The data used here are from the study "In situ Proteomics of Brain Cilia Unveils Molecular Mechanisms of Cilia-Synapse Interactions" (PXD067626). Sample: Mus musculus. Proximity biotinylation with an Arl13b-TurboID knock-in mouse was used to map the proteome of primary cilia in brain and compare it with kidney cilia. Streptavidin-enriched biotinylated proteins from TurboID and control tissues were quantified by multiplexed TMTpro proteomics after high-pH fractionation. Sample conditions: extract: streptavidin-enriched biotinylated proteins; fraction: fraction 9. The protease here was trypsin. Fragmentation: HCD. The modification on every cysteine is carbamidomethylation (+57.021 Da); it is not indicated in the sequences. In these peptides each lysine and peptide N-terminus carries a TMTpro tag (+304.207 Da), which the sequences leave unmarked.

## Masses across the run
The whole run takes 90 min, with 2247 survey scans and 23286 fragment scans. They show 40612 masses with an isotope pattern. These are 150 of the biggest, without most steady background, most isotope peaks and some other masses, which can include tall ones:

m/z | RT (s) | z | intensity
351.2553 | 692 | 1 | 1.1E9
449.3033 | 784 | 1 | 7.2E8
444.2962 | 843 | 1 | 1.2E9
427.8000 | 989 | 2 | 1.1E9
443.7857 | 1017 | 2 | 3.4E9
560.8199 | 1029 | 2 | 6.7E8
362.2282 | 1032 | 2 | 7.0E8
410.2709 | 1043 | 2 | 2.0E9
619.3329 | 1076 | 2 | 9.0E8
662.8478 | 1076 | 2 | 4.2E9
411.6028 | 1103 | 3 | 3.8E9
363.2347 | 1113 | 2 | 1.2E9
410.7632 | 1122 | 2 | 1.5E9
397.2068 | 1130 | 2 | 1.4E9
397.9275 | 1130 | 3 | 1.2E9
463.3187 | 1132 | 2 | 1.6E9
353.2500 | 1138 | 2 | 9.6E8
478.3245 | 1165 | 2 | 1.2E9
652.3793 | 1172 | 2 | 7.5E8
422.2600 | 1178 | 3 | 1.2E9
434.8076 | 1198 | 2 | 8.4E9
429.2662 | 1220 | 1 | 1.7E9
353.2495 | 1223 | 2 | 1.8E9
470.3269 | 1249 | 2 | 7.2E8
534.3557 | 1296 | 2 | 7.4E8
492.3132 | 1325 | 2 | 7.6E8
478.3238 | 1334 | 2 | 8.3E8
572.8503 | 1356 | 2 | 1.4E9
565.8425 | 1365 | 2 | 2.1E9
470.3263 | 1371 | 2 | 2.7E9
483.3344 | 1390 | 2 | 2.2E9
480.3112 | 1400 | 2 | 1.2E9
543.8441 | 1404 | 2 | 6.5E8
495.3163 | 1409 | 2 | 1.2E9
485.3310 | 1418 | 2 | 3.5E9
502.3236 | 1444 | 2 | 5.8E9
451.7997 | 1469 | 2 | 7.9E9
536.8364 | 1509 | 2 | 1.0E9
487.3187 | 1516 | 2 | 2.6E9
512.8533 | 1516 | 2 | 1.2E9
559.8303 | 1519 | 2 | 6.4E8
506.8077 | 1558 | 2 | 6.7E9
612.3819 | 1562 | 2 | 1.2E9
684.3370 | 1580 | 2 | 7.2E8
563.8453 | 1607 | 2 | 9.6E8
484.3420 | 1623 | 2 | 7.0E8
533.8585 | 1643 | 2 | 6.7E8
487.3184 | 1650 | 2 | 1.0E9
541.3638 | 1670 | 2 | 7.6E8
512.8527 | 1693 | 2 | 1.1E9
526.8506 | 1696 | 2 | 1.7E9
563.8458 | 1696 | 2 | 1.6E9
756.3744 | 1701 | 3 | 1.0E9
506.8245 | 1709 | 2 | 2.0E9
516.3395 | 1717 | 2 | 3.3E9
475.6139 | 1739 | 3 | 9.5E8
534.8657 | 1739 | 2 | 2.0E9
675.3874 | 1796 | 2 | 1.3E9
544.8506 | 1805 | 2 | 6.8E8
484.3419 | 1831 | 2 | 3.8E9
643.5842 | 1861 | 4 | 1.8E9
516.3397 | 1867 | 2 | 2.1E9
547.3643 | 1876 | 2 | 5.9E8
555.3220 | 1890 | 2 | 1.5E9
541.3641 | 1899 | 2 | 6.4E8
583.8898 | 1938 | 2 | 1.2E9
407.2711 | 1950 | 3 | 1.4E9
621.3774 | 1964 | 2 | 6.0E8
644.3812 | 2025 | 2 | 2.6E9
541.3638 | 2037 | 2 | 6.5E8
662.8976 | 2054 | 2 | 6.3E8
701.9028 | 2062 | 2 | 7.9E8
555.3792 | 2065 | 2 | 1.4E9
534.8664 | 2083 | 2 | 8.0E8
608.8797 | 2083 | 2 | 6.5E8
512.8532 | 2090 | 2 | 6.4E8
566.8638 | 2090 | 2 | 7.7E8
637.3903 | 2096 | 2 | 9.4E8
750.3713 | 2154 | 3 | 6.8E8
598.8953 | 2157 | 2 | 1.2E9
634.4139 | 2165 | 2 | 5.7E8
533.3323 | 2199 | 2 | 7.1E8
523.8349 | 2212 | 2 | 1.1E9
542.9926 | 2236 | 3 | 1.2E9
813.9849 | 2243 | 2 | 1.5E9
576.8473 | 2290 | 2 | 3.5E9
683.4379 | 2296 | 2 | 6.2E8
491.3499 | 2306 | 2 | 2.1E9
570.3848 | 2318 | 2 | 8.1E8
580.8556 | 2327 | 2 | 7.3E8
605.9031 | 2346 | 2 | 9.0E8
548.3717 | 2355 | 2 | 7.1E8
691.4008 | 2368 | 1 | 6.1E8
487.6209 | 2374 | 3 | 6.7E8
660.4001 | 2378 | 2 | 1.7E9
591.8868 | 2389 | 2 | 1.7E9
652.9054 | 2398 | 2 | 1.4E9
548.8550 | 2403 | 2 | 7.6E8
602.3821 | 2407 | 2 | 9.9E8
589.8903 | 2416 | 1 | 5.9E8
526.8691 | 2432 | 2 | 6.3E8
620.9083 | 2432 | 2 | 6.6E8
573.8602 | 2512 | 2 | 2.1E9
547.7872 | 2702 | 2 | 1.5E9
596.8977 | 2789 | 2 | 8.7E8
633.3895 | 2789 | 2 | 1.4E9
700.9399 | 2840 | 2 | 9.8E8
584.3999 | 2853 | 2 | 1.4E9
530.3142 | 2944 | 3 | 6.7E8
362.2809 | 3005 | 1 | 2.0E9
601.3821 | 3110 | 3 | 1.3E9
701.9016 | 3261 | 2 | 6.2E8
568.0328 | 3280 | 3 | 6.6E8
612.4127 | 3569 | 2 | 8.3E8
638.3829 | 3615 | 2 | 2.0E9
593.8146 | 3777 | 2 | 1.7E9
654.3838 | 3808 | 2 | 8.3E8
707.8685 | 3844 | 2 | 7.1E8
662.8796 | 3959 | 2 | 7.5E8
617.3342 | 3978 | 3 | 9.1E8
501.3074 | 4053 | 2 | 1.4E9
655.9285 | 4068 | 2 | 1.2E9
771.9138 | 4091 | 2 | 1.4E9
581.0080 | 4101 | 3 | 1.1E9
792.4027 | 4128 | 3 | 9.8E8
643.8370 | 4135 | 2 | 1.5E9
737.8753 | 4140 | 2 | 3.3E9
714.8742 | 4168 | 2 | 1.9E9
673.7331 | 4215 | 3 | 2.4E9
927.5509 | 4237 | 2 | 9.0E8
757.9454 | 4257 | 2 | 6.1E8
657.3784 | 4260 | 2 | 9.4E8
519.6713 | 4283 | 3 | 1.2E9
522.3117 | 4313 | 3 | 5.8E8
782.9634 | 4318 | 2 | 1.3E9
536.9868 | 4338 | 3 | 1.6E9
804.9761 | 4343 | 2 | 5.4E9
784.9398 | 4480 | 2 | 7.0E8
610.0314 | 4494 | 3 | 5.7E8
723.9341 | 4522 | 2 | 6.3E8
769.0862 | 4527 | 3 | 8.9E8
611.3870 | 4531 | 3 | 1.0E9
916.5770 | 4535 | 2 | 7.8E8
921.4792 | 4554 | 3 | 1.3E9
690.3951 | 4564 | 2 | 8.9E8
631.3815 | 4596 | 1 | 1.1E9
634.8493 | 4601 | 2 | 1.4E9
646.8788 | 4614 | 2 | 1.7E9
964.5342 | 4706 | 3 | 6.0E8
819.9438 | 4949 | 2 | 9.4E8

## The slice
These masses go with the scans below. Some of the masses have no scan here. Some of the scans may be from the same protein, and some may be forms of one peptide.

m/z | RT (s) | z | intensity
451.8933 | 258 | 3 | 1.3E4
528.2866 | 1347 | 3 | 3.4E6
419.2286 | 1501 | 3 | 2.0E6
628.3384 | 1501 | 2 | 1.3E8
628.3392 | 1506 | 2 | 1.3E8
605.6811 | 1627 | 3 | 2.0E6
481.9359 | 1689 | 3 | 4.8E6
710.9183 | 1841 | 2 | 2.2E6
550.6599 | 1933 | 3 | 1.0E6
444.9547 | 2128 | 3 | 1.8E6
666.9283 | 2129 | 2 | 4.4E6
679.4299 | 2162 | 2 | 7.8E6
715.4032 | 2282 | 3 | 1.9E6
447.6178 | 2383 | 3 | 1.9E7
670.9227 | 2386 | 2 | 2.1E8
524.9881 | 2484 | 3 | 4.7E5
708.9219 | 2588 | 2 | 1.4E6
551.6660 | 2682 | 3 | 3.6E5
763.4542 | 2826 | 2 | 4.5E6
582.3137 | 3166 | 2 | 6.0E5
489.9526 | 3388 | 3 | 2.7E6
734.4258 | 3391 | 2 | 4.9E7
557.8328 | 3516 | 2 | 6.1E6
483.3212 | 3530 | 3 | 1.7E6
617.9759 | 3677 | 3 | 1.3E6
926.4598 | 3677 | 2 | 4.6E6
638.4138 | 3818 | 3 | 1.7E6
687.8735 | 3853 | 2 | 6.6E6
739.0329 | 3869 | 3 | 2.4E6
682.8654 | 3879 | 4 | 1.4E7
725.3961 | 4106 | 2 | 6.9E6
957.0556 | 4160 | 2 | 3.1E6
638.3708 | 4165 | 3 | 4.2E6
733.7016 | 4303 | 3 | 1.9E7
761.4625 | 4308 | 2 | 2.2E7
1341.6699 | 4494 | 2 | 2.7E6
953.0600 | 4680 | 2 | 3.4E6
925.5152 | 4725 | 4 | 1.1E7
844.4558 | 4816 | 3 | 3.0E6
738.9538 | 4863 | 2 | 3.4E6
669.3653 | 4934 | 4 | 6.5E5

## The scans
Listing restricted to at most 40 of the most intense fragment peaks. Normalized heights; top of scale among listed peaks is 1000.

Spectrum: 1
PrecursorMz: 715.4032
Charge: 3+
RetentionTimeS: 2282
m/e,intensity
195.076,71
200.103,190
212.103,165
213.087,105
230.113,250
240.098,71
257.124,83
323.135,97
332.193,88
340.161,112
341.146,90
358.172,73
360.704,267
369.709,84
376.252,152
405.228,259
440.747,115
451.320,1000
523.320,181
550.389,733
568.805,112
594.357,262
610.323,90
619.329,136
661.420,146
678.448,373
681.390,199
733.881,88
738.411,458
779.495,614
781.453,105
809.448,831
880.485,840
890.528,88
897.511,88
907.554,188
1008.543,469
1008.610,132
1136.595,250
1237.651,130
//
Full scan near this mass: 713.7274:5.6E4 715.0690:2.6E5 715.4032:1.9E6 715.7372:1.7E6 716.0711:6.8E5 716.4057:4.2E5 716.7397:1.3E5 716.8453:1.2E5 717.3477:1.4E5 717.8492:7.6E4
Call: AFASGAAQQTQTQVK
Certainty: 0.99
Protein: Synergin gamma (Synrg, Q5SV85)
Fragment ions: {"451.320": "y1", "550.389": "y2", "678.448": "y3", "779.495": "y4", "907.554": "y5", "1008.610": "y6", "376.252": "b1", "523.320": "b2", "594.357": "b3", "681.390": "b4", "738.411": "b5", "809.448": "b6", "880.485": "b7", "1008.543": "b8", "1136.595": "b9", "1237.651": "b10", "661.420": "y3-NH3", "890.528": "y5-NH3", "781.453": "a6", "200.103": "internal AQ", "212.103": "internal QT-H2O", "230.113": "internal QT", "257.124": "internal QQ", "340.161": "internal QQT-H2O", "358.172": "internal QQT"}

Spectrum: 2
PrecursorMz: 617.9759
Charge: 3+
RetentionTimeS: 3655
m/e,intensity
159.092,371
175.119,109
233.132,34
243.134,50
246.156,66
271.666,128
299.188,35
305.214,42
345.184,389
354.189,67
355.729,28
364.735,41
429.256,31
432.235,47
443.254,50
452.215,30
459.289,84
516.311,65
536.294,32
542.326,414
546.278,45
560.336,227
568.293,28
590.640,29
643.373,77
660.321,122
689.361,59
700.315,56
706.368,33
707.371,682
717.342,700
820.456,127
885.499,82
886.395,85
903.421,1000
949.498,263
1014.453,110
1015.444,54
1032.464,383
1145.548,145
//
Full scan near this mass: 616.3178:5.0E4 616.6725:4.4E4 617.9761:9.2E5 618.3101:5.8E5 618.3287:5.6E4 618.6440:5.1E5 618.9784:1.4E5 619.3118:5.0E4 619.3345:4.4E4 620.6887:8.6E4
Call: PGTM[+15.9949]IEWGNNWAR
Certainty: 0.99
Protein: Protein NipSnap homolog 1 (Nipsnap1, O55125)
Fragment ions: {"175.119": "y1", "246.156": "y2", "432.235": "y3", "546.278": "y4", "660.321": "y5", "717.342": "y6", "903.421": "y7", "452.215": "y7++", "1032.464": "y8", "1145.548": "y9", "459.289": "b2", "560.336": "b3", "707.371": "b4", "820.456": "b5", "949.498": "b6", "700.315": "y6-NH3", "886.395": "y7-NH3", "1014.453": "y8-H2O", "1015.444": "y8-NH3", "542.326": "b3-H2O", "643.373": "b4-CH4SO", "689.361": "b4-H2O", "885.499": "b6-CH4SO", "243.134": "internal IE", "159.092": "imm. W", "305.214": "intact tag"}

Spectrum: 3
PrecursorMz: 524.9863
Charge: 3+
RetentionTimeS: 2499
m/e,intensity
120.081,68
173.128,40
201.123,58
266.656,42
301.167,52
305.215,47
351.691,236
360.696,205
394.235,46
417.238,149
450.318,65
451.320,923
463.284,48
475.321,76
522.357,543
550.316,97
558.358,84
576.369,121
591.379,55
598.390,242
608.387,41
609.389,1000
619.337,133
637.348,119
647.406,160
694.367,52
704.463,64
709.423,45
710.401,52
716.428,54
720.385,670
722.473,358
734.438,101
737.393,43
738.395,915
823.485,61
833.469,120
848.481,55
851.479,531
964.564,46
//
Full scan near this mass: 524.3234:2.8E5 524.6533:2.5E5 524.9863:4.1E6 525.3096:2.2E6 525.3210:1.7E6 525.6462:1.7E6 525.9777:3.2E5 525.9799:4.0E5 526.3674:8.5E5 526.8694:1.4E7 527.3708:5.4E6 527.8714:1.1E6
Call: GTSSTILSAK
Certainty: 0.99
Protein: Large ribosomal subunit protein mL37 (Mrpl37, Q921S7)
Fragment ions: {"451.320": "y1", "522.357": "y2", "609.389": "y3", "722.473": "y4", "463.284": "b2", "550.316": "b3", "637.348": "b4", "738.395": "b5", "851.479": "b6", "964.564": "b7", "591.379": "y3-H2O", "704.463": "y4-H2O", "619.337": "b4-H2O", "720.385": "b5-H2O", "833.469": "b6-H2O", "710.401": "a5", "823.485": "a6", "173.128": "internal LS-CO", "201.123": "internal LS", "305.215": "intact tag"}
Looks chimeric with: GLTASNQFK [z=3] - b2 475.321, b3 576.369, y2 598.390, b4 647.406, b5 734.438, b6 848.481

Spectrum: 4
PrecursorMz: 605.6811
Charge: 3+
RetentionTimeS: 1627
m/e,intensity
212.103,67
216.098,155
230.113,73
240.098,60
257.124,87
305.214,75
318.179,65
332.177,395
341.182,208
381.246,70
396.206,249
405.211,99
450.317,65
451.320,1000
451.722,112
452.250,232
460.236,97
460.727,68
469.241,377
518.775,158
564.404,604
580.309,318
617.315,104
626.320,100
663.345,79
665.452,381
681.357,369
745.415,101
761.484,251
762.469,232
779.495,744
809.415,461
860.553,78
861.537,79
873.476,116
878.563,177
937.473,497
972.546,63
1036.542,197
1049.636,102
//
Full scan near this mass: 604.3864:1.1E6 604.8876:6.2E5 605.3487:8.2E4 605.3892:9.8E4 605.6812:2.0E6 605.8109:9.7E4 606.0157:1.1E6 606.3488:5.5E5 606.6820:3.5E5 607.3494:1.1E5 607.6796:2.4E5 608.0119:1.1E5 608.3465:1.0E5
Call: M[+15.9949]QTQQVNTLK
Certainty: 0.99
Protein: Rho-associated protein kinase 2 (Rock2, P70336)
Fragment ions: {"451.320": "y1", "564.404": "y2", "665.452": "y3", "779.495": "y4", "878.563": "y5", "452.250": "b1", "580.309": "b2", "681.357": "b3", "809.415": "b4", "937.473": "b5", "1036.542": "b6", "761.484": "y4-H2O", "762.469": "y4-NH3", "381.246": "y4-H2O++", "860.553": "y5-H2O", "861.537": "y5-NH3", "663.345": "b3-H2O", "745.415": "b4-CH4SO", "873.476": "b5-CH4SO", "972.546": "b6-CH4SO", "212.103": "internal QT-H2O", "216.098": "internal NT", "230.113": "internal QT", "257.124": "internal QQ", "305.214": "intact tag"}

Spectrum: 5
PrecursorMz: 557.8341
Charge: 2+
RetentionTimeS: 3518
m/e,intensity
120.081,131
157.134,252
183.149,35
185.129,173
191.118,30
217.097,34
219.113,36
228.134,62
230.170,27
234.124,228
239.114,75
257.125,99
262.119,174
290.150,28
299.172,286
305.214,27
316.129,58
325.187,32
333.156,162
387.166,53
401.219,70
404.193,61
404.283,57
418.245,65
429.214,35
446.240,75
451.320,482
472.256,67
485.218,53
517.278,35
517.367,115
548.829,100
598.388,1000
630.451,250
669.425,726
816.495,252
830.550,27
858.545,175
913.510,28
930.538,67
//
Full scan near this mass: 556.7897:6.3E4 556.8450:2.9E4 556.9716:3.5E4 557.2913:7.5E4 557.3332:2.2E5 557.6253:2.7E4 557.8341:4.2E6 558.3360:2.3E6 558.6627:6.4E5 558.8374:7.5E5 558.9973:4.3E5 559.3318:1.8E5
Call: VLIPMHT
Certainty: 0.90
Protein: Serine/threonine-protein phosphatase 2A 56 kDa regulatory subunit alpha isoform (Ppp2r5a, Q6PD03)
Fragment ions: {"257.125": "y2", "485.218": "y4", "404.283": "b1", "517.367": "b2", "630.451": "b3", "858.545": "b5", "239.114": "y2-H2O", "830.550": "a5", "548.829": "prec-H2O++", "305.214": "intact tag"}

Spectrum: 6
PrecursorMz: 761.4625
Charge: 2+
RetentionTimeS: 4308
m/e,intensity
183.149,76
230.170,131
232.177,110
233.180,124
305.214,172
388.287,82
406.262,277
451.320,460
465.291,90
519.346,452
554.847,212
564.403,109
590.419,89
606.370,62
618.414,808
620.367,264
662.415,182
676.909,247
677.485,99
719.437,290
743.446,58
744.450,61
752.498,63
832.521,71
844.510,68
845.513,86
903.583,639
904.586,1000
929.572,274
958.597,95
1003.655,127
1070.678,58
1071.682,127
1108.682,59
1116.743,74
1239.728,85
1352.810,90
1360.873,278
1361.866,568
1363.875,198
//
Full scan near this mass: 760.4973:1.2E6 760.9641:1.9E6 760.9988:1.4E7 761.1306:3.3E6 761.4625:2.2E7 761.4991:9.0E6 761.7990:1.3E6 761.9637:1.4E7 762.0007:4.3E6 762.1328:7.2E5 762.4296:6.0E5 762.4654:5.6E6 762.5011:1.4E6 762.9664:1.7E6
Call: unassigned

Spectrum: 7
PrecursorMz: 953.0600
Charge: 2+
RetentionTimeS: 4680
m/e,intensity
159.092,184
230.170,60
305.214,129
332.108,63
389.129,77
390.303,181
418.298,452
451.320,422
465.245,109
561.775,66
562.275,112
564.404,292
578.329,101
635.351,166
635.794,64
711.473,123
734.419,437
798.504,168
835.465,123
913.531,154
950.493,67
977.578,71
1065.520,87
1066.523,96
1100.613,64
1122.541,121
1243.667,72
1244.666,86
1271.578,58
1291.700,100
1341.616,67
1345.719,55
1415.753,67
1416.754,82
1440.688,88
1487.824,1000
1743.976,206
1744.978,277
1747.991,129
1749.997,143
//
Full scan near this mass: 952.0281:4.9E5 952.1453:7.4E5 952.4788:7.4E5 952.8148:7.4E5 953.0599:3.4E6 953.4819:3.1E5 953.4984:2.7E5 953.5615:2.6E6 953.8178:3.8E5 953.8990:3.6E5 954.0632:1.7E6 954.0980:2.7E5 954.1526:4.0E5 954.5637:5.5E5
Call: LPVANEYLLLSGGVR
Certainty: 0.60
Lower-ranked matches: other - 0.40
Protein: Nucleotidyltransferase MB21D2 (Mb21d2, Q8C525), if the peptide is right
Fragment ions: {"977.578": "y9", "1291.700": "y12", "1487.824": "y14", "418.298": "b1", "390.303": "a1", "305.214": "intact tag"}

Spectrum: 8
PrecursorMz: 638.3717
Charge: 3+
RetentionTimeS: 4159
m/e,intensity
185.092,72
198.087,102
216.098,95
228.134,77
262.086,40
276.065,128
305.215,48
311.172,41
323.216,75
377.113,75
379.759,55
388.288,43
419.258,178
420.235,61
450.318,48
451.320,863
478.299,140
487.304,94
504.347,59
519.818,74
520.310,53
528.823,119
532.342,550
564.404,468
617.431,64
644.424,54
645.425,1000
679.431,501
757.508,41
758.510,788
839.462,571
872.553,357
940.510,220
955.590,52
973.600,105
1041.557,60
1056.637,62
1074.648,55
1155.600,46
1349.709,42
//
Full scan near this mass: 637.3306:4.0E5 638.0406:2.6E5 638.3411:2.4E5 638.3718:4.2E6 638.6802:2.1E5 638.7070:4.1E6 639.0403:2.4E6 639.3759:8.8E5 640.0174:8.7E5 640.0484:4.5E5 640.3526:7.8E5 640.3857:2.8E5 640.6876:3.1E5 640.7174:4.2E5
Call: NLLLNTTCDLK
Certainty: 0.80
Lower-ranked matches: NLLINTTCDLK - 0.15
The I/L forms fit the peaks equally well.
Protein: Mitogen-activated protein kinase 1 (Mapk1, P63085) (or a close relative)
Fragment ions for the first candidate: {"451.320": "y1", "564.404": "y2", "679.431": "y3", "839.462": "y4", "420.235": "y4++", "940.510": "y5", "1041.557": "y6", "1155.600": "y7", "419.258": "b1", "532.342": "b2", "645.425": "b3", "758.510": "b4", "872.553": "b5", "973.600": "b6", "1074.648": "b7", "1349.709": "b9", "955.590": "b6-H2O", "1056.637": "b7-H2O", "504.347": "a2", "617.431": "a3", "198.087": "internal NT-H2O", "216.098": "internal NT", "228.134": "internal LN", "262.086": "internal TC", "276.065": "internal CD", "377.113": "internal TCD", "305.215": "intact tag"}

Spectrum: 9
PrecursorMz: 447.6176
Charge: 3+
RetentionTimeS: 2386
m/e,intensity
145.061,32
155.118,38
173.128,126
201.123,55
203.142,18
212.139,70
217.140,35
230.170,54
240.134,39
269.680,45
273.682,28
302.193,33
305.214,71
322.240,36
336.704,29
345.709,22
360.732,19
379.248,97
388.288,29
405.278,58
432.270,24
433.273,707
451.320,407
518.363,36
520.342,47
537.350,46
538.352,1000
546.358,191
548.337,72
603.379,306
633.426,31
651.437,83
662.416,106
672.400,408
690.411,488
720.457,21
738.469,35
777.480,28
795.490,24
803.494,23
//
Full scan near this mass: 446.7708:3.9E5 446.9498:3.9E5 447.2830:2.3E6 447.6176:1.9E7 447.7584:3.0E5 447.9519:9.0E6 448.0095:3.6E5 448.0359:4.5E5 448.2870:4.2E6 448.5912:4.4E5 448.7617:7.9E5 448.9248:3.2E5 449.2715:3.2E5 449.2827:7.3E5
Call: QLGSLSK
Certainty: 0.99
Protein: Actin-binding protein WASF2 (Wasf2, Q8BH43)
Fragment ions: {"451.320": "y1", "538.352": "y2", "269.680": "y2++", "651.437": "y3", "738.469": "y4", "795.490": "y5", "433.273": "b1", "546.358": "b2", "603.379": "b3", "690.411": "b4", "803.494": "b5", "520.342": "y2-H2O", "633.426": "y3-H2O", "720.457": "y4-H2O", "360.732": "y4-H2O++", "777.480": "y5-H2O", "672.400": "b4-H2O", "405.278": "a1", "518.363": "a2", "662.416": "a4", "145.061": "internal GS", "173.128": "internal SL-CO", "201.123": "internal SL", "305.214": "intact tag"}

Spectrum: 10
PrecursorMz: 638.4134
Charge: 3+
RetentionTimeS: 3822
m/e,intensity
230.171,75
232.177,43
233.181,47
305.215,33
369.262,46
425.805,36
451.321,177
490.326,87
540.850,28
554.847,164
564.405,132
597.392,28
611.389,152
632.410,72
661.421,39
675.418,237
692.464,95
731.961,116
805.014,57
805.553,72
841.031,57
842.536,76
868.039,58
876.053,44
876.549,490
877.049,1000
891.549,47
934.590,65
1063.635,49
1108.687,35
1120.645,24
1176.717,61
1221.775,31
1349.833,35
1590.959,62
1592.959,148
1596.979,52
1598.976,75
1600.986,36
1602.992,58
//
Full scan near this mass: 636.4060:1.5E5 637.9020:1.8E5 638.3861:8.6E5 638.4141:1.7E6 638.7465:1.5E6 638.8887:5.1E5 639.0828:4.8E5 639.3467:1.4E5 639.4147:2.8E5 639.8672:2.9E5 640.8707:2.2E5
Call: KLEELQLK
Certainty: 0.99
Protein: Serine/threonine-protein phosphatase 2A 56 kDa regulatory subunit alpha isoform (Ppp2r5a, Q6PD03)
Fragment ions: {"451.321": "y1", "564.405": "y2", "692.464": "y3", "805.553": "y4", "934.590": "y5", "1063.635": "y6", "1176.717": "y7", "369.262": "b1++", "425.805": "b2++", "490.326": "b3++", "1108.687": "b4", "554.847": "b4++", "1221.775": "b5", "611.389": "b5++", "1349.833": "b6", "675.418": "b6++", "731.961": "b7++", "632.410": "prec-H2O+++", "305.215": "intact tag"}

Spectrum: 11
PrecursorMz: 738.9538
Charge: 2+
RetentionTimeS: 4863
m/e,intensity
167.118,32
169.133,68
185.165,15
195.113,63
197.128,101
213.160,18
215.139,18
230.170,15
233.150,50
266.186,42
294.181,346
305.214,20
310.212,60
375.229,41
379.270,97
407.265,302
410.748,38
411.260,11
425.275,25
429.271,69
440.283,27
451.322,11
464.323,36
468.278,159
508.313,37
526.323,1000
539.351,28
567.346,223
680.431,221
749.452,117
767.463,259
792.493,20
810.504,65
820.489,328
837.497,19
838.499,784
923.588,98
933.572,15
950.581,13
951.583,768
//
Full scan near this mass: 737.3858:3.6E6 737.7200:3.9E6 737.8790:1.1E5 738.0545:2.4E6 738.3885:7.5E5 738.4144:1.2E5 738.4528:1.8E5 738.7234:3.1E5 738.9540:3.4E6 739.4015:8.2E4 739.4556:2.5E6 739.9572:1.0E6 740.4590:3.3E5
Call: YVISAIPPVLT
Certainty: 0.99
Protein: Amine oxidase [flavin-containing] A (Maoa, Q64133)
Fragment ions: {"233.150": "y2", "429.271": "y4", "526.323": "y5", "468.278": "b1", "567.346": "b2", "680.431": "b3", "767.463": "b4", "838.499": "b5", "951.583": "b6", "215.139": "y2-H2O", "411.260": "y4-H2O", "508.313": "y5-H2O", "749.452": "b4-H2O", "820.489": "b5-H2O", "933.572": "b6-H2O", "440.283": "a1", "539.351": "a2", "810.504": "a5", "923.588": "a6", "167.118": "internal PP-CO", "169.133": "internal PV-CO", "185.165": "internal VI-CO", "195.113": "internal PP", "197.128": "internal PV", "213.160": "internal VI", "294.181": "internal PPV", "310.212": "internal PVL", "407.265": "internal IPPV", "305.214": "intact tag"}

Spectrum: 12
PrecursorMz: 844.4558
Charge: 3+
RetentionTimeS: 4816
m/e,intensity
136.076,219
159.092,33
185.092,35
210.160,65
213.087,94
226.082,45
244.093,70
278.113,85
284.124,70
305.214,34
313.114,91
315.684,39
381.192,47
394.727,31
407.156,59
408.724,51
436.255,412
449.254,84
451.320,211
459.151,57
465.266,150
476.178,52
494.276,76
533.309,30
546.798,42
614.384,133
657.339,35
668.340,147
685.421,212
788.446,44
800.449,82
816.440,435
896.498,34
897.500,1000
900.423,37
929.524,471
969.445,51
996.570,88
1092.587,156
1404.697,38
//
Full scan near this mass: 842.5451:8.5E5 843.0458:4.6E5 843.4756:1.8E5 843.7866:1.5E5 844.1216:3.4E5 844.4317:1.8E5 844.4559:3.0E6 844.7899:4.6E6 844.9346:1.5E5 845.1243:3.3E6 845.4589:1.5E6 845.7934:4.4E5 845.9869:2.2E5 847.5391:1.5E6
Call: MPPWIYNESLVPDAYK
Certainty: 0.99
Protein: Synergin gamma (Synrg, Q5SV85)
Fragment ions: {"451.320": "y1", "614.384": "y2", "685.421": "y3", "800.449": "y4", "897.500": "y5", "449.254": "y5++", "996.570": "y6", "436.255": "b1", "533.309": "b2", "816.440": "b4", "929.524": "b5", "1092.587": "b6", "1404.697": "b9-H2O", "788.446": "a4", "185.092": "internal PD-CO", "213.087": "internal PD", "226.082": "internal NE-H2O", "244.093": "internal NE", "278.113": "internal YN", "284.124": "internal PDA", "381.192": "internal PPW", "407.156": "internal YNE", "494.276": "internal PPWI", "657.339": "internal PPWIY", "136.076": "imm. Y", "159.092": "imm. W", "305.214": "intact tag"}

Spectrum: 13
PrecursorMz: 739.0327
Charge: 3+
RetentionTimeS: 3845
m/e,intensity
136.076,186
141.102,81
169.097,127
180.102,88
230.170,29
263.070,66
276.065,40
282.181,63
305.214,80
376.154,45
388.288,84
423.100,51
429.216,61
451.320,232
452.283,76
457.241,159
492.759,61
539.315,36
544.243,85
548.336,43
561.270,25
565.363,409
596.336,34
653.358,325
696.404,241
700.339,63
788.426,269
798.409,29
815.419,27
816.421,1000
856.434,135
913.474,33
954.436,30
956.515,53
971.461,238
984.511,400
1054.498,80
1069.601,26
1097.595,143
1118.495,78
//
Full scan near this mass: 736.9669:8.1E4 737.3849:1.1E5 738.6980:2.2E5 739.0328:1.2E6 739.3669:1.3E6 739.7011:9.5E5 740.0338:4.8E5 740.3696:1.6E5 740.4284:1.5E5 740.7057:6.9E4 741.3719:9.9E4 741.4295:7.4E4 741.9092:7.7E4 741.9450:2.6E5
Call: FSGGYPALM[+15.9949]DCMNK
Certainty: 0.99
Protein: Protein NipSnap homolog 1 (Nipsnap1, O55125)
Fragment ions: {"451.320": "y1", "565.363": "y2", "696.404": "y3", "856.434": "y4", "971.461": "y5", "1118.495": "y6", "700.339": "y9++", "452.283": "b1", "539.315": "b2", "596.336": "b3", "653.358": "b4", "816.421": "b5", "913.474": "b6", "984.511": "b7", "1097.595": "b8", "548.336": "y2-NH3", "954.436": "y5-NH3", "1054.498": "y6-CH4SO", "798.409": "b5-H2O", "788.426": "a5", "956.515": "a7", "1069.601": "a8", "141.102": "internal PA-CO", "169.097": "internal PA", "263.070": "internal M[+15.9949]D", "276.065": "internal DC", "282.181": "internal PAL", "376.154": "internal LM[+15.9949]D", "423.100": "internal M[+15.9949]DC", "429.216": "internal PALM[+15.9949]", "544.243": "internal PALM[+15.9949]D", "136.076": "imm. Y", "305.214": "intact tag"}

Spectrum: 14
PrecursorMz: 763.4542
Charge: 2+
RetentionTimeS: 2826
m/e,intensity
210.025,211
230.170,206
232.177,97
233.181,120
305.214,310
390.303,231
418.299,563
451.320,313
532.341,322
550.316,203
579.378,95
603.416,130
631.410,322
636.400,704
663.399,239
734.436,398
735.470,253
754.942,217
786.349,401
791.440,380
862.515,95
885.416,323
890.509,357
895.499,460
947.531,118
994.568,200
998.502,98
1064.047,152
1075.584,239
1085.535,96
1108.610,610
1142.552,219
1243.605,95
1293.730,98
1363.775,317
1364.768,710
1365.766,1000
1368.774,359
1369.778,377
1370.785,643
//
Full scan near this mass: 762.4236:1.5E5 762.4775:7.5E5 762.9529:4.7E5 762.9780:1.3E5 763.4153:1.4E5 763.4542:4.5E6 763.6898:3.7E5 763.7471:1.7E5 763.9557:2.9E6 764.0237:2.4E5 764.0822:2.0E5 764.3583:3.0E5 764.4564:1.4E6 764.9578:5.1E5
Call: INVCVGQK
Certainty: 0.99
Protein: WD repeat-containing protein 37 (Wdr37, Q8CBE3)
Fragment ions: {"451.320": "y1", "579.378": "y2", "636.400": "y3", "735.470": "y4", "895.499": "y5", "994.568": "y6", "1108.610": "y7", "418.299": "b1", "532.341": "b2", "631.410": "b3", "791.440": "b4", "890.509": "b5", "947.531": "b6", "1075.584": "b7", "390.303": "a1", "603.416": "a3", "862.515": "a5", "754.942": "prec-NH3++", "305.214": "intact tag"}

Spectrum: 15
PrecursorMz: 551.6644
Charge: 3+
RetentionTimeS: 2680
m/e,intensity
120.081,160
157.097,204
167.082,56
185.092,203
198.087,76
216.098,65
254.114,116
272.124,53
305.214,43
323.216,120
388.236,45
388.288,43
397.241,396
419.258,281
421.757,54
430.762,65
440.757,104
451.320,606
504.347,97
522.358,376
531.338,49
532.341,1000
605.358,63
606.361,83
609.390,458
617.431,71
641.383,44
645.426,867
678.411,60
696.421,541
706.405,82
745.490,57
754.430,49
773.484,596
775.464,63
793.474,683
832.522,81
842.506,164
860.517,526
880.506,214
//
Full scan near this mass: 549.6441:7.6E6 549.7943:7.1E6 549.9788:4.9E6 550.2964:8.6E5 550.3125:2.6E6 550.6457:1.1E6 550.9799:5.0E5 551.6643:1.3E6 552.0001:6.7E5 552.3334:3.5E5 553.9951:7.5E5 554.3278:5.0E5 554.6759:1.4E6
Call: NLLQSPSSAK
Certainty: 0.99
Protein: Exportin-6 (Xpo6, Q924Z6)
Fragment ions: {"451.320": "y1", "522.358": "y2", "609.390": "y3", "696.421": "y4", "793.474": "y5", "397.241": "y5++", "880.506": "y6", "440.757": "y6++", "419.258": "b1", "532.341": "b2", "645.426": "b3", "773.484": "b4", "860.517": "b5", "678.411": "y4-H2O", "775.464": "y5-H2O", "388.236": "y5-H2O++", "842.506": "b5-H2O", "504.347": "a2", "617.431": "a3", "745.490": "a4", "832.522": "a5", "157.097": "internal SP-CO", "167.082": "internal SP-H2O", "185.092": "internal SP", "198.087": "internal QS-H2O", "216.098": "internal QS", "254.114": "internal SPS-H2O", "272.124": "internal SPS", "305.214": "intact tag"}

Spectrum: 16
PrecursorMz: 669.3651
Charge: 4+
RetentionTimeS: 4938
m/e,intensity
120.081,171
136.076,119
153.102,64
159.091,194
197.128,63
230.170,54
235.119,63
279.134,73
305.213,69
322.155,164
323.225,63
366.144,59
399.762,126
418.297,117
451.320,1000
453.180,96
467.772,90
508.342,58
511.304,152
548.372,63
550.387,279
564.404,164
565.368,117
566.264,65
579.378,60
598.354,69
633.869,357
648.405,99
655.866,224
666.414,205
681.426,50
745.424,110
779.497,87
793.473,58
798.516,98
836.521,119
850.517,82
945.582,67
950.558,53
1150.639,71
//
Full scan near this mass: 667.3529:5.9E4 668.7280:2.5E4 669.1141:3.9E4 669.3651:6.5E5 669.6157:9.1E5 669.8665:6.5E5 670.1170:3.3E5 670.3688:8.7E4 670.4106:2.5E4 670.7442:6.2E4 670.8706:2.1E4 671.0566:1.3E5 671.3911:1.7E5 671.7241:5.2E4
Call: IFTLGNAEFPVSWDNEVK
Certainty: 0.99
Protein: Actin-histidine N-methyltransferase (Setd3, Q91WC0)
Fragment ions: {"451.320": "y1", "550.387": "y2", "793.473": "y4", "418.297": "b1", "565.368": "b2", "666.414": "b3", "779.497": "b4", "836.521": "b5", "950.558": "b6", "1150.639": "b8", "648.405": "b3-H2O", "197.128": "internal PV", "120.081": "imm. F", "159.091": "imm. W", "305.213": "intact tag"}

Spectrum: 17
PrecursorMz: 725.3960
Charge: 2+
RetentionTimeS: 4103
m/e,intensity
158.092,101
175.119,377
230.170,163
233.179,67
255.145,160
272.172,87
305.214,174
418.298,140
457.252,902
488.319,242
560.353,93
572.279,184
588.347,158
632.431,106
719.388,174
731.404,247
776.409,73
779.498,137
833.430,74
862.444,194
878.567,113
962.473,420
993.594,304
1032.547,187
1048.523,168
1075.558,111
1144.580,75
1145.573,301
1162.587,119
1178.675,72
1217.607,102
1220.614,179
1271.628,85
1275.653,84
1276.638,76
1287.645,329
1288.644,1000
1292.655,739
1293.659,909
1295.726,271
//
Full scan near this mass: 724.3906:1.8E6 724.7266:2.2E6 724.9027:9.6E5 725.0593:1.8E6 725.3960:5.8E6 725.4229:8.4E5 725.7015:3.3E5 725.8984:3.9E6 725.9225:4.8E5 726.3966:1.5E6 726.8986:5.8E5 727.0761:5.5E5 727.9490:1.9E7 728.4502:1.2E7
Call: PWMGGEISLR
Certainty: 0.99
Protein: Bifunctional ligase/repressor BirA (birA, P06709, Escherichia coli), a common contaminant
Fragment ions: {"175.119": "y1", "488.319": "y4", "731.404": "y7", "862.444": "y8", "1048.523": "y9", "588.347": "b2", "719.388": "b3", "776.409": "b4", "833.430": "b5", "962.473": "b6", "1075.558": "b7", "1162.587": "b8", "158.092": "y1-NH3", "1144.580": "b8-H2O", "560.353": "a2", "305.214": "intact tag"}

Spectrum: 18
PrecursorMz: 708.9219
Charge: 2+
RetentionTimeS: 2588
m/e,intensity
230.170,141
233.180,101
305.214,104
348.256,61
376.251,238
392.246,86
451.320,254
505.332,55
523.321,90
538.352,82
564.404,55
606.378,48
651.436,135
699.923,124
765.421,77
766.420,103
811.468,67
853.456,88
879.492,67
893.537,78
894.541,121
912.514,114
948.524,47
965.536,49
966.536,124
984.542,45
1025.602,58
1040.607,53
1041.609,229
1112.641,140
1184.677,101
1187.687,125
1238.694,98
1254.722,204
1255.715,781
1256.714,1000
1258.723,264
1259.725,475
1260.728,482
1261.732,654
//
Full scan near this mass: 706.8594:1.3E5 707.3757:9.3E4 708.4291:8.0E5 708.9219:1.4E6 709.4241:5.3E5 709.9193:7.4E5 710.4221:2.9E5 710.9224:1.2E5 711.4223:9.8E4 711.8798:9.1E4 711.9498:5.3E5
Call: SLTLCSK
Certainty: 0.60
Lower-ranked matches: SLTCLSK - 0.10; other - 0.30
These differ by one swap of neighbours.
Protein: Uncharacterized protein (Spata17, Q8C600), if the peptide is right
Fragment ions for the first candidate: {"451.320": "y1", "538.352": "y2", "811.468": "y4", "912.514": "y5", "1025.602": "y6", "392.246": "b1", "505.332": "b2", "606.378": "b3", "879.492": "b5", "948.524": "b6-H2O", "699.923": "prec-H2O++", "305.214": "intact tag"}

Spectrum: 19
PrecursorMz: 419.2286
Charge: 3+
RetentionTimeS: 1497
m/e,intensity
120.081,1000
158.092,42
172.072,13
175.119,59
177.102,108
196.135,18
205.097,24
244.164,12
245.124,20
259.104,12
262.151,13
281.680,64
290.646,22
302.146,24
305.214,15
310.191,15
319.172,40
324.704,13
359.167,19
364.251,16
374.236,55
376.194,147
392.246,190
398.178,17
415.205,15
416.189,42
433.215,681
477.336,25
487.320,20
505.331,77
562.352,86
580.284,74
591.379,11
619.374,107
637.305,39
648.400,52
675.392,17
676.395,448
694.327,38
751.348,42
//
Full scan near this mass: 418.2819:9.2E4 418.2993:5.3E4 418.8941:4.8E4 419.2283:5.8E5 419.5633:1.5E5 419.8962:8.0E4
Call: SLGGGFGGGSR
Certainty: 0.99
Protein: Keratin, type I cytoskeletal 9 (KRT9, P35527, Homo sapiens) (or a close relative), a common contaminant
Fragment ions: {"175.119": "y1", "262.151": "y2", "319.172": "y3", "376.194": "y4", "433.215": "y5", "580.284": "y6", "290.646": "y6++", "637.305": "y7", "694.327": "y8", "751.348": "y9", "392.246": "b1", "505.331": "b2", "562.352": "b3", "619.374": "b4", "676.395": "b5", "158.092": "y1-NH3", "245.124": "y2-NH3", "302.146": "y3-NH3", "359.167": "y4-NH3", "415.205": "y5-H2O", "416.189": "y5-NH3", "487.320": "b2-H2O", "364.251": "a1", "477.336": "a2", "591.379": "a4", "648.400": "a5", "172.072": "internal GGG", "177.102": "internal GF-CO", "205.097": "internal GF", "259.104": "internal GGGS", "120.081": "imm. F", "305.214": "intact tag"}

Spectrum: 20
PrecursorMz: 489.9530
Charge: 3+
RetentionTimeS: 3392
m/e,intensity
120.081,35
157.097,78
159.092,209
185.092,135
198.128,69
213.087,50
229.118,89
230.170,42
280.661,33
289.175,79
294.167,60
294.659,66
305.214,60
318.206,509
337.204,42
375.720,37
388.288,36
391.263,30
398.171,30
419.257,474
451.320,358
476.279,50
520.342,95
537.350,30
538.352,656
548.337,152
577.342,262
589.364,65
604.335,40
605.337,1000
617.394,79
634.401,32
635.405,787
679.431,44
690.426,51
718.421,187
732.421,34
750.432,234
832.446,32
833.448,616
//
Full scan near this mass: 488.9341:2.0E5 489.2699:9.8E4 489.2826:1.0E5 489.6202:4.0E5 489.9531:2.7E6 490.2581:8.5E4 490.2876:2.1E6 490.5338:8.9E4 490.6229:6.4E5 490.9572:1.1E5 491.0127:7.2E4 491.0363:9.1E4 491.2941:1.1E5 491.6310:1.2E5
Call: NWLDPSK
Certainty: 0.99
Protein: Band 4.1-like protein 1 (Epb41l1, Q9Z2H5)
Fragment ions: {"451.320": "y1", "538.352": "y2", "635.405": "y3", "318.206": "y3++", "750.432": "y4", "375.720": "y4++", "419.257": "b1", "605.337": "b2", "718.421": "b3", "833.448": "b4", "520.342": "y2-H2O", "617.394": "y3-H2O", "732.421": "y4-H2O", "391.263": "a1", "577.342": "a2", "690.426": "a3", "157.097": "internal PS-CO", "185.092": "internal PS", "213.087": "internal DP", "229.118": "internal LD", "159.092": "imm. W", "305.214": "intact tag"}

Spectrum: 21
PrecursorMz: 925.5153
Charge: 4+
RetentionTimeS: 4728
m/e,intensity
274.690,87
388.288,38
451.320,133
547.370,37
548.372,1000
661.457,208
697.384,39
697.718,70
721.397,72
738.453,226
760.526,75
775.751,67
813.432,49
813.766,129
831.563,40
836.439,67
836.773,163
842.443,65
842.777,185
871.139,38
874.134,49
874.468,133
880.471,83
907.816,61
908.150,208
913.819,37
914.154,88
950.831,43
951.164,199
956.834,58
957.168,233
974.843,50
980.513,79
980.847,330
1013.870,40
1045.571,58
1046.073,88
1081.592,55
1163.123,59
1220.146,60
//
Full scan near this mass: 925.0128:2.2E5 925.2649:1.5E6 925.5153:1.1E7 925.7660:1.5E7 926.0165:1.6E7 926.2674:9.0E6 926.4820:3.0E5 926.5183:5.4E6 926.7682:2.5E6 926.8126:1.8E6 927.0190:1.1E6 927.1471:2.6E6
Call: IQFHNVKPECLDAYNSLTEAVLPK
Certainty: 0.90
Protein: Protein NipSnap homolog 1 (Nipsnap1, O55125)
Fragment ions: {"451.320": "y1", "548.372": "y2", "274.690": "y2++", "661.457": "y3", "760.526": "y4", "831.563": "y5", "738.453": "b7++", "1045.571": "b12++", "697.384": "b12+++", "813.432": "b15+++", "842.443": "b16+++", "913.819": "b18+++", "956.834": "b19+++", "980.513": "b20+++", "697.718": "b12+++ iso1", "813.766": "b15+++ iso1", "842.777": "b16+++ iso1", "914.154": "b18+++ iso1", "1046.073": "b12++ iso1"}

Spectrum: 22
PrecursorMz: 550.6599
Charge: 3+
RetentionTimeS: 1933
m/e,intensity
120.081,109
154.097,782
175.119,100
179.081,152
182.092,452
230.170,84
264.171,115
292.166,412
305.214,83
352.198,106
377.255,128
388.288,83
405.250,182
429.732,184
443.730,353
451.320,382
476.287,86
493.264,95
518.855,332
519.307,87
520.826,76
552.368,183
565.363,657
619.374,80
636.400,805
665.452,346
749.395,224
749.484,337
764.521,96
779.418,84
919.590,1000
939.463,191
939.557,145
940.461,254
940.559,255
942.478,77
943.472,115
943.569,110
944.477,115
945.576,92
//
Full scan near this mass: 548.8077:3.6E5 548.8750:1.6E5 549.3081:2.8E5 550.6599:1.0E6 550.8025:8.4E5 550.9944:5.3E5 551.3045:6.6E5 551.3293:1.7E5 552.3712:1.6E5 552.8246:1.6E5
Call: VCANHVITK
Certainty: 0.85
Lower-ranked matches: other - 0.15
Protein: E3 SUMO-protein ligase RanBP2 (Ranbp2, Q9ERU9)
Fragment ions: {"451.320": "y1", "552.368": "y2", "665.452": "y3", "764.521": "y4", "749.395": "b4", "443.730": "b5++", "493.264": "b6++", "305.214": "intact tag"}

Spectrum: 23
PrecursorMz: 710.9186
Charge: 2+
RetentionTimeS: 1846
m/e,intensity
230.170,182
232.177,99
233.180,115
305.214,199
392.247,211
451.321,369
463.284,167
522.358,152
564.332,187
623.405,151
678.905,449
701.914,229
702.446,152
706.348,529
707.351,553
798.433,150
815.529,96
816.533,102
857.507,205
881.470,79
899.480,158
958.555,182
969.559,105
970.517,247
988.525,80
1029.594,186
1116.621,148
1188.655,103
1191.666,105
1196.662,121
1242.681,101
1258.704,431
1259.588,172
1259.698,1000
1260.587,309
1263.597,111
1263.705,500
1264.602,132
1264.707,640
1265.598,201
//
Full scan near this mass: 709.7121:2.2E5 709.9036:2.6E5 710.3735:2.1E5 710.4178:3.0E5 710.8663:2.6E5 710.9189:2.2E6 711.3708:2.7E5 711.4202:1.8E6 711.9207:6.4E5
Call: SATFSTAK
Certainty: 0.99
Protein: Synergin gamma (Synrg, Q5SV85)
Fragment ions: {"451.321": "y1", "522.358": "y2", "623.405": "y3", "857.507": "y5", "958.555": "y6", "1029.594": "y7", "392.247": "b1", "463.284": "b2", "564.332": "b3", "798.433": "b5", "899.480": "b6", "970.517": "b7", "881.470": "b6-H2O", "701.914": "prec-H2O++", "305.214": "intact tag"}

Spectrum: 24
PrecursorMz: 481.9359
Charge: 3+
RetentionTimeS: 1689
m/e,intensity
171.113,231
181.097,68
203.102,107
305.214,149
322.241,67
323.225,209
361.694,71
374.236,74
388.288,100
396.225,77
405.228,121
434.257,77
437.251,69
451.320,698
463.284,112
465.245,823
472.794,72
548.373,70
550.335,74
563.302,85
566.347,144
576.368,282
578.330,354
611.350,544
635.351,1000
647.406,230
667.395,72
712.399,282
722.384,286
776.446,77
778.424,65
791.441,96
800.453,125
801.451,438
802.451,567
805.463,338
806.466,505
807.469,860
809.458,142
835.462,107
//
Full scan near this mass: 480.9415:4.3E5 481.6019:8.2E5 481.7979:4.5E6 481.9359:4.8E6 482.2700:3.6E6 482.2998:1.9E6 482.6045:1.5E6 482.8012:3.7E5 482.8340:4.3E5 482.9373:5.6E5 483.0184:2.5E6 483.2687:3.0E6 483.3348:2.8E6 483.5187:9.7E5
Call: CLGPTCK
Certainty: 0.99
Protein: Beta-adducin (Add2, Q9QYB8)
Fragment ions: {"451.320": "y1", "611.350": "y2", "712.399": "y3", "809.458": "y4", "405.228": "y4++", "465.245": "b1", "578.330": "b2", "635.351": "b3", "791.441": "y4-H2O", "396.225": "y4-H2O++", "437.251": "a1", "550.335": "a2", "171.113": "internal LG", "305.214": "intact tag"}

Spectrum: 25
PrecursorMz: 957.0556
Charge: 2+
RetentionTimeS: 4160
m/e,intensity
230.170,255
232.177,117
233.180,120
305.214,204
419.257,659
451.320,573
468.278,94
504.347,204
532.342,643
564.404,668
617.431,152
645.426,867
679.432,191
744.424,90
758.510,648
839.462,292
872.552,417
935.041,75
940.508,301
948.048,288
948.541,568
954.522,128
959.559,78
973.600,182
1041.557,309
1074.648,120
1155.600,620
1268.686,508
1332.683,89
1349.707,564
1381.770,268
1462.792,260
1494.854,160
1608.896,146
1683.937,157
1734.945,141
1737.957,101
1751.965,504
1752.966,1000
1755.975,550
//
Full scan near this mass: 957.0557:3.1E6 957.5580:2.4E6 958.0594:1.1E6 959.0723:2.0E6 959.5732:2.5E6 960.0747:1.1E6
Call: NLLLNTTCDLK
Certainty: 0.80
Lower-ranked matches: NLLINTTCDLK - 0.15
The I/L forms fit the peaks equally well.
Protein: Mitogen-activated protein kinase 1 (Mapk1, P63085) (or a close relative)
Fragment ions for the first candidate: {"451.320": "y1", "564.404": "y2", "679.432": "y3", "839.462": "y4", "940.508": "y5", "1041.557": "y6", "1155.600": "y7", "1268.686": "y8", "1381.770": "y9", "1494.854": "y10", "419.257": "b1", "532.342": "b2", "645.426": "b3", "758.510": "b4", "872.552": "b5", "973.600": "b6", "1074.648": "b7", "1349.707": "b9", "1462.792": "b10", "1332.683": "b9-NH3", "504.347": "a2", "617.431": "a3", "948.048": "prec-H2O++", "948.541": "prec-NH3++", "305.214": "intact tag"}

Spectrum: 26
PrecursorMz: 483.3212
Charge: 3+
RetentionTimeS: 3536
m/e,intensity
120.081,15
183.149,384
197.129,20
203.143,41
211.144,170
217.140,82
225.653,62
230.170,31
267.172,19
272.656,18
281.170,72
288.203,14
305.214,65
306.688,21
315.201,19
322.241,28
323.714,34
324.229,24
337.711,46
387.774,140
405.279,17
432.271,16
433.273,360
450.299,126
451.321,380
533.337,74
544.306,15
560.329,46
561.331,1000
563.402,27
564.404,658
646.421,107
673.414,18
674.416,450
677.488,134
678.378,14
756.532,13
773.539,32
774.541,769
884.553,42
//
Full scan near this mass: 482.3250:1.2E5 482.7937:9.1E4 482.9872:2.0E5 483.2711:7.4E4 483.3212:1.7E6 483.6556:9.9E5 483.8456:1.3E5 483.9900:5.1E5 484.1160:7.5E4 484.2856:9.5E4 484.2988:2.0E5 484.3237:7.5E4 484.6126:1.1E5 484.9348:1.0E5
Call: QQIPILK
Certainty: 0.99
Protein: Omega-amidase NIT2 (Nit2, Q9JHW2)
Fragment ions: {"451.321": "y1", "564.404": "y2", "677.488": "y3", "774.541": "y4", "387.774": "y4++", "433.273": "b1", "561.331": "b2", "674.416": "b3", "884.553": "b5", "756.532": "y4-H2O", "544.306": "b2-NH3", "405.279": "a1", "533.337": "a2", "646.421": "a3", "183.149": "internal IP-CO", "211.144": "internal IP", "324.229": "internal IPI", "305.214": "intact tag"}

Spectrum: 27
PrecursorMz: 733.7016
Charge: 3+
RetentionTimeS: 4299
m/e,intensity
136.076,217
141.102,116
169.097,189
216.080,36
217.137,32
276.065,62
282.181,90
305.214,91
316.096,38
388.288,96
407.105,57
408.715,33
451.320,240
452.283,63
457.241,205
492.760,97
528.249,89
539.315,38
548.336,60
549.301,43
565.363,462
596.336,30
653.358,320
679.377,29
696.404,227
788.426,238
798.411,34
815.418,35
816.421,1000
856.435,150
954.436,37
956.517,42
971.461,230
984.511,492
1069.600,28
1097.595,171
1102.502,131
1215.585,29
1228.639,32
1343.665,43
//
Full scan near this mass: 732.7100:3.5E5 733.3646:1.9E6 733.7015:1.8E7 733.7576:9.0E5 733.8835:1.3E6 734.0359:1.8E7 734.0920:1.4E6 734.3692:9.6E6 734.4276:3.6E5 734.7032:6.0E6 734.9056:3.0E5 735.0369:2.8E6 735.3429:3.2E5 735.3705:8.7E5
Against scan 13, this peptide measures about 15.99 Da lighter. Shared peaks include that scan's b5, b7, b8, y1, y2, y3, y4 and y5. Moved by the same mass: that scan's y6 to 1102.502.
Call: FSGGYPALMDCMNK
Certainty: 0.99
Protein: Protein NipSnap homolog 1 (Nipsnap1, O55125)
Fragment ions: {"451.320": "y1", "565.363": "y2", "696.404": "y3", "856.435": "y4", "971.461": "y5", "1102.502": "y6", "1215.585": "y7", "452.283": "b1", "539.315": "b2", "596.336": "b3", "653.358": "b4", "816.421": "b5", "984.511": "b7", "1097.595": "b8", "1228.639": "b9", "1343.665": "b10", "548.336": "y2-NH3", "679.377": "y3-NH3", "954.436": "y5-NH3", "798.411": "b5-H2O", "788.426": "a5", "956.517": "a7", "1069.600": "a8", "141.102": "internal PA-CO", "169.097": "internal PA", "276.065": "internal DC", "282.181": "internal PAL", "407.105": "internal MDC", "528.249": "internal PALMD", "136.076": "imm. Y", "305.214": "intact tag"}

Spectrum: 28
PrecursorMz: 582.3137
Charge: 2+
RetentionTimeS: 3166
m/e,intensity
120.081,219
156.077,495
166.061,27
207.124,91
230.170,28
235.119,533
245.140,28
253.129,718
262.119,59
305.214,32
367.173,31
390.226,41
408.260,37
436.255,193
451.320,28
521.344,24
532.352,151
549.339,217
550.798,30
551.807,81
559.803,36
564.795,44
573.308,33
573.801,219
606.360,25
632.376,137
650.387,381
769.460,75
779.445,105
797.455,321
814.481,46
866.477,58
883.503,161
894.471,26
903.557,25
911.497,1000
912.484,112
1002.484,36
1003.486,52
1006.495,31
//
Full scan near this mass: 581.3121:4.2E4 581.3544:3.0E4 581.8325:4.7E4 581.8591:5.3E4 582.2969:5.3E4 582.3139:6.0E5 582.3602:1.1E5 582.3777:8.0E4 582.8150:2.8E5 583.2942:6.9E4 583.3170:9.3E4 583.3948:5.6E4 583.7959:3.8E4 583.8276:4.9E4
Call: MLTFNPH
Certainty: 0.99
Protein: Mitogen-activated protein kinase 1 (Mapk1, P63085) (or a close relative)
Fragment ions: {"156.077": "y1", "253.129": "y2", "367.173": "y3", "436.255": "b1", "549.339": "b2", "650.387": "b3", "797.455": "b4", "911.497": "b5", "235.119": "y2-H2O", "632.376": "b3-H2O", "779.445": "b4-H2O", "894.471": "b5-NH3", "408.260": "a1", "521.344": "a2", "769.460": "a4", "883.503": "a5", "573.308": "prec-H2O++", "573.801": "prec-NH3++", "262.119": "internal FN", "120.081": "imm. F", "305.214": "intact tag"}

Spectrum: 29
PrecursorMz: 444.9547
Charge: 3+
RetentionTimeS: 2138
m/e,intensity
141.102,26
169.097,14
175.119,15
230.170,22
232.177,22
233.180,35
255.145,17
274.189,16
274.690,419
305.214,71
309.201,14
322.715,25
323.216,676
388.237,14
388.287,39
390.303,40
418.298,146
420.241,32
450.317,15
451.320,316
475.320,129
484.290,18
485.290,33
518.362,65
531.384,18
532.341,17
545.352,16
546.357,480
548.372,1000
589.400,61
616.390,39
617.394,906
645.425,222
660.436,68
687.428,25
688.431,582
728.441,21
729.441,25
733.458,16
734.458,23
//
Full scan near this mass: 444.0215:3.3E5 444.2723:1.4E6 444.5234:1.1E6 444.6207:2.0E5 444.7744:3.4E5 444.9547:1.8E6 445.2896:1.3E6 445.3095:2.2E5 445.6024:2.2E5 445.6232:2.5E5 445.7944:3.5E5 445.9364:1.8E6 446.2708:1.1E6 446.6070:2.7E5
Call: LGAAAPPK
Certainty: 0.99
Protein: Brefeldin A-inhibited guanine nucleotide-exchange protein 2 (Arfgef2, A2A5R2)
Fragment ions: {"451.320": "y1", "548.372": "y2", "274.690": "y2++", "645.425": "y3", "323.216": "y3++", "418.298": "b1", "475.320": "b2", "546.357": "b3", "617.394": "b4", "688.431": "b5", "390.303": "a1", "518.362": "a3", "589.400": "a4", "660.436": "a5", "141.102": "internal AP-CO", "169.097": "internal AP", "305.214": "intact tag"}

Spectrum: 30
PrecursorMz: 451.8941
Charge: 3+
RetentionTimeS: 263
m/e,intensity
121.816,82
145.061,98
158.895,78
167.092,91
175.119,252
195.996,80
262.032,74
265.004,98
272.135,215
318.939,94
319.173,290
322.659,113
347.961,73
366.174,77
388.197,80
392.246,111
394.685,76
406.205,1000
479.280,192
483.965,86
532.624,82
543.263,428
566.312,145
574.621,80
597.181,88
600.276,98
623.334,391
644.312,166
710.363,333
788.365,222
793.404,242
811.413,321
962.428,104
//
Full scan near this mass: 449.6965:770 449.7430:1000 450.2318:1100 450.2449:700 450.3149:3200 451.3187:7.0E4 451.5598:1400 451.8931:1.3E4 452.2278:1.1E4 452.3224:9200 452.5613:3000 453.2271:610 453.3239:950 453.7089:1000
Call: SSSGSTHSGSR
Certainty: 0.99
Protein: Zinc finger Ran-binding domain-containing protein 2 (Zranb2, Q9R020)
Fragment ions: {"175.119": "y1", "319.173": "y3", "406.205": "y4", "543.263": "y5", "272.135": "y5++", "644.312": "y6", "322.659": "y6++", "366.174": "y7++", "788.365": "y8", "394.685": "y8++", "962.428": "y10", "392.246": "b1", "479.280": "b2", "566.312": "b3", "623.334": "b4", "710.363": "b5", "811.413": "b6", "388.197": "y4-H2O", "793.404": "b6-H2O", "145.061": "internal SG"}

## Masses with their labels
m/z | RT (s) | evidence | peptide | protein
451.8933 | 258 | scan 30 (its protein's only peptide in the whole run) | SSSGSTHSGSR | Zranb2 (rests on one peptide)
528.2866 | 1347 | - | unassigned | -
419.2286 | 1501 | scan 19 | SLGGGFGGGSR | KRT9 of Homo sapiens (or a close relative), a contaminant
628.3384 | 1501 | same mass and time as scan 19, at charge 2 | SLGGGFGGGSR | KRT9 of Homo sapiens (or a close relative), a contaminant
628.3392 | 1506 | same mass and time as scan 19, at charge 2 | SLGGGFGGGSR | KRT9 of Homo sapiens (or a close relative), a contaminant
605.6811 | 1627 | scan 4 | M[+15.9949]QTQQVNTLK | Rock2
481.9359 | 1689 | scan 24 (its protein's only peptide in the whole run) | CLGPTCK | Add2 (rests on one peptide)
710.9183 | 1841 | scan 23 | SATFSTAK | Synrg
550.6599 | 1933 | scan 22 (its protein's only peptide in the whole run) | VCANHVITK | Ranbp2 (rests on one peptide)
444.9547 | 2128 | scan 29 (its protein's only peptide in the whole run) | LGAAAPPK | Arfgef2 (rests on one peptide)
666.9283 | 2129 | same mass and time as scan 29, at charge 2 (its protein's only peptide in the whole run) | LGAAAPPK | Arfgef2 (rests on one peptide)
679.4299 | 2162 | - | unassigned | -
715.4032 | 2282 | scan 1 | AFASGAAQQTQTQVK | Synrg
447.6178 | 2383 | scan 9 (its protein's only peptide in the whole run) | QLGSLSK | Wasf2 (rests on one peptide)
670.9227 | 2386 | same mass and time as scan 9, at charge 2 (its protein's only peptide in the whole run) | QLGSLSK | Wasf2 (rests on one peptide)
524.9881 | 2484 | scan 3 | GTSSTILSAK | Mrpl37
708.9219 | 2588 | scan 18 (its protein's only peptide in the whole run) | SLTLCSK (uncertain) | Spata17, if the peptide is right (rests on one peptide)
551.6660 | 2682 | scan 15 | NLLQSPSSAK | Xpo6
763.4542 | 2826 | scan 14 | INVCVGQK | Wdr37
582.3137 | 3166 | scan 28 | MLTFNPH | Mapk1 (or a close relative)
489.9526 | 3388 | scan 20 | NWLDPSK | Epb41l1
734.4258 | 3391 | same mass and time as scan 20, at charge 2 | NWLDPSK | Epb41l1
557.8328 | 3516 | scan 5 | VLIPMHT | Ppp2r5a
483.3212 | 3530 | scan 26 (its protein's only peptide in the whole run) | QQIPILK | Nit2 (rests on one peptide)
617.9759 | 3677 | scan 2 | PGTM[+15.9949]IEWGNNWAR | Nipsnap1
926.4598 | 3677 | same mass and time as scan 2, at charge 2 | PGTM[+15.9949]IEWGNNWAR | Nipsnap1
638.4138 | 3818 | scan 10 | KLEELQLK | Ppp2r5a
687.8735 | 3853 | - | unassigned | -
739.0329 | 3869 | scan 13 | FSGGYPALM[+15.9949]DCMNK | Nipsnap1
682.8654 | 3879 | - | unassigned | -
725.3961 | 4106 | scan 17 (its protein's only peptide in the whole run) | PWMGGEISLR | birA of Escherichia coli, a contaminant (rests on one peptide)
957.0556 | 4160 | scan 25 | NLLLNTTCDLK (I or L uncertain) | Mapk1 (or a close relative)
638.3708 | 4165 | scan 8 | NLLLNTTCDLK (I or L uncertain) | Mapk1 (or a close relative)
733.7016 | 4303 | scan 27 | FSGGYPALMDCMNK | Nipsnap1
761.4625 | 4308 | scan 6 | unassigned | -
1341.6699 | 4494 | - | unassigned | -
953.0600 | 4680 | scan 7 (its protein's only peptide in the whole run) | LPVANEYLLLSGGVR (uncertain) | Mb21d2, if the peptide is right (rests on one peptide)
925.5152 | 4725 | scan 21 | IQFHNVKPECLDAYNSLTEAVLPK | Nipsnap1
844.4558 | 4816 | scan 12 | MPPWIYNESLVPDAYK | Synrg
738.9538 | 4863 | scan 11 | YVISAIPPVLT | Maoa
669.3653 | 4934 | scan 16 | IFTLGNAEFPVSWDNEVK | Setd3

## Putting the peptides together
- Scans 1, 12 and 23: 3 peptides of Synergin gamma (Synrg, Q5SV85). These scans cover residues 287-302, 589-603 and 628-635 of its 1306 residues.
- Scans 2, 13, 21 and 27: 3 peptides of Protein NipSnap homolog 1 (Nipsnap1, O55125). These scans cover residues 74-97, 128-141 and 194-206 of its 284 residues.
- Scans 5 and 10: 2 peptides of Serine/threonine-protein phosphatase 2A 56 kDa regulatory subunit alpha isoform (Ppp2r5a, Q6PD03). These scans cover residues 275-281 and 457-464 of its 486 residues.
- Scans 8, 25 and 28: 2 peptides of Mitogen-activated protein kinase 1 (Mapk1, P63085). These scans cover residues 152-162 and 291-297 of its 358 residues. Each could also come from a close relative.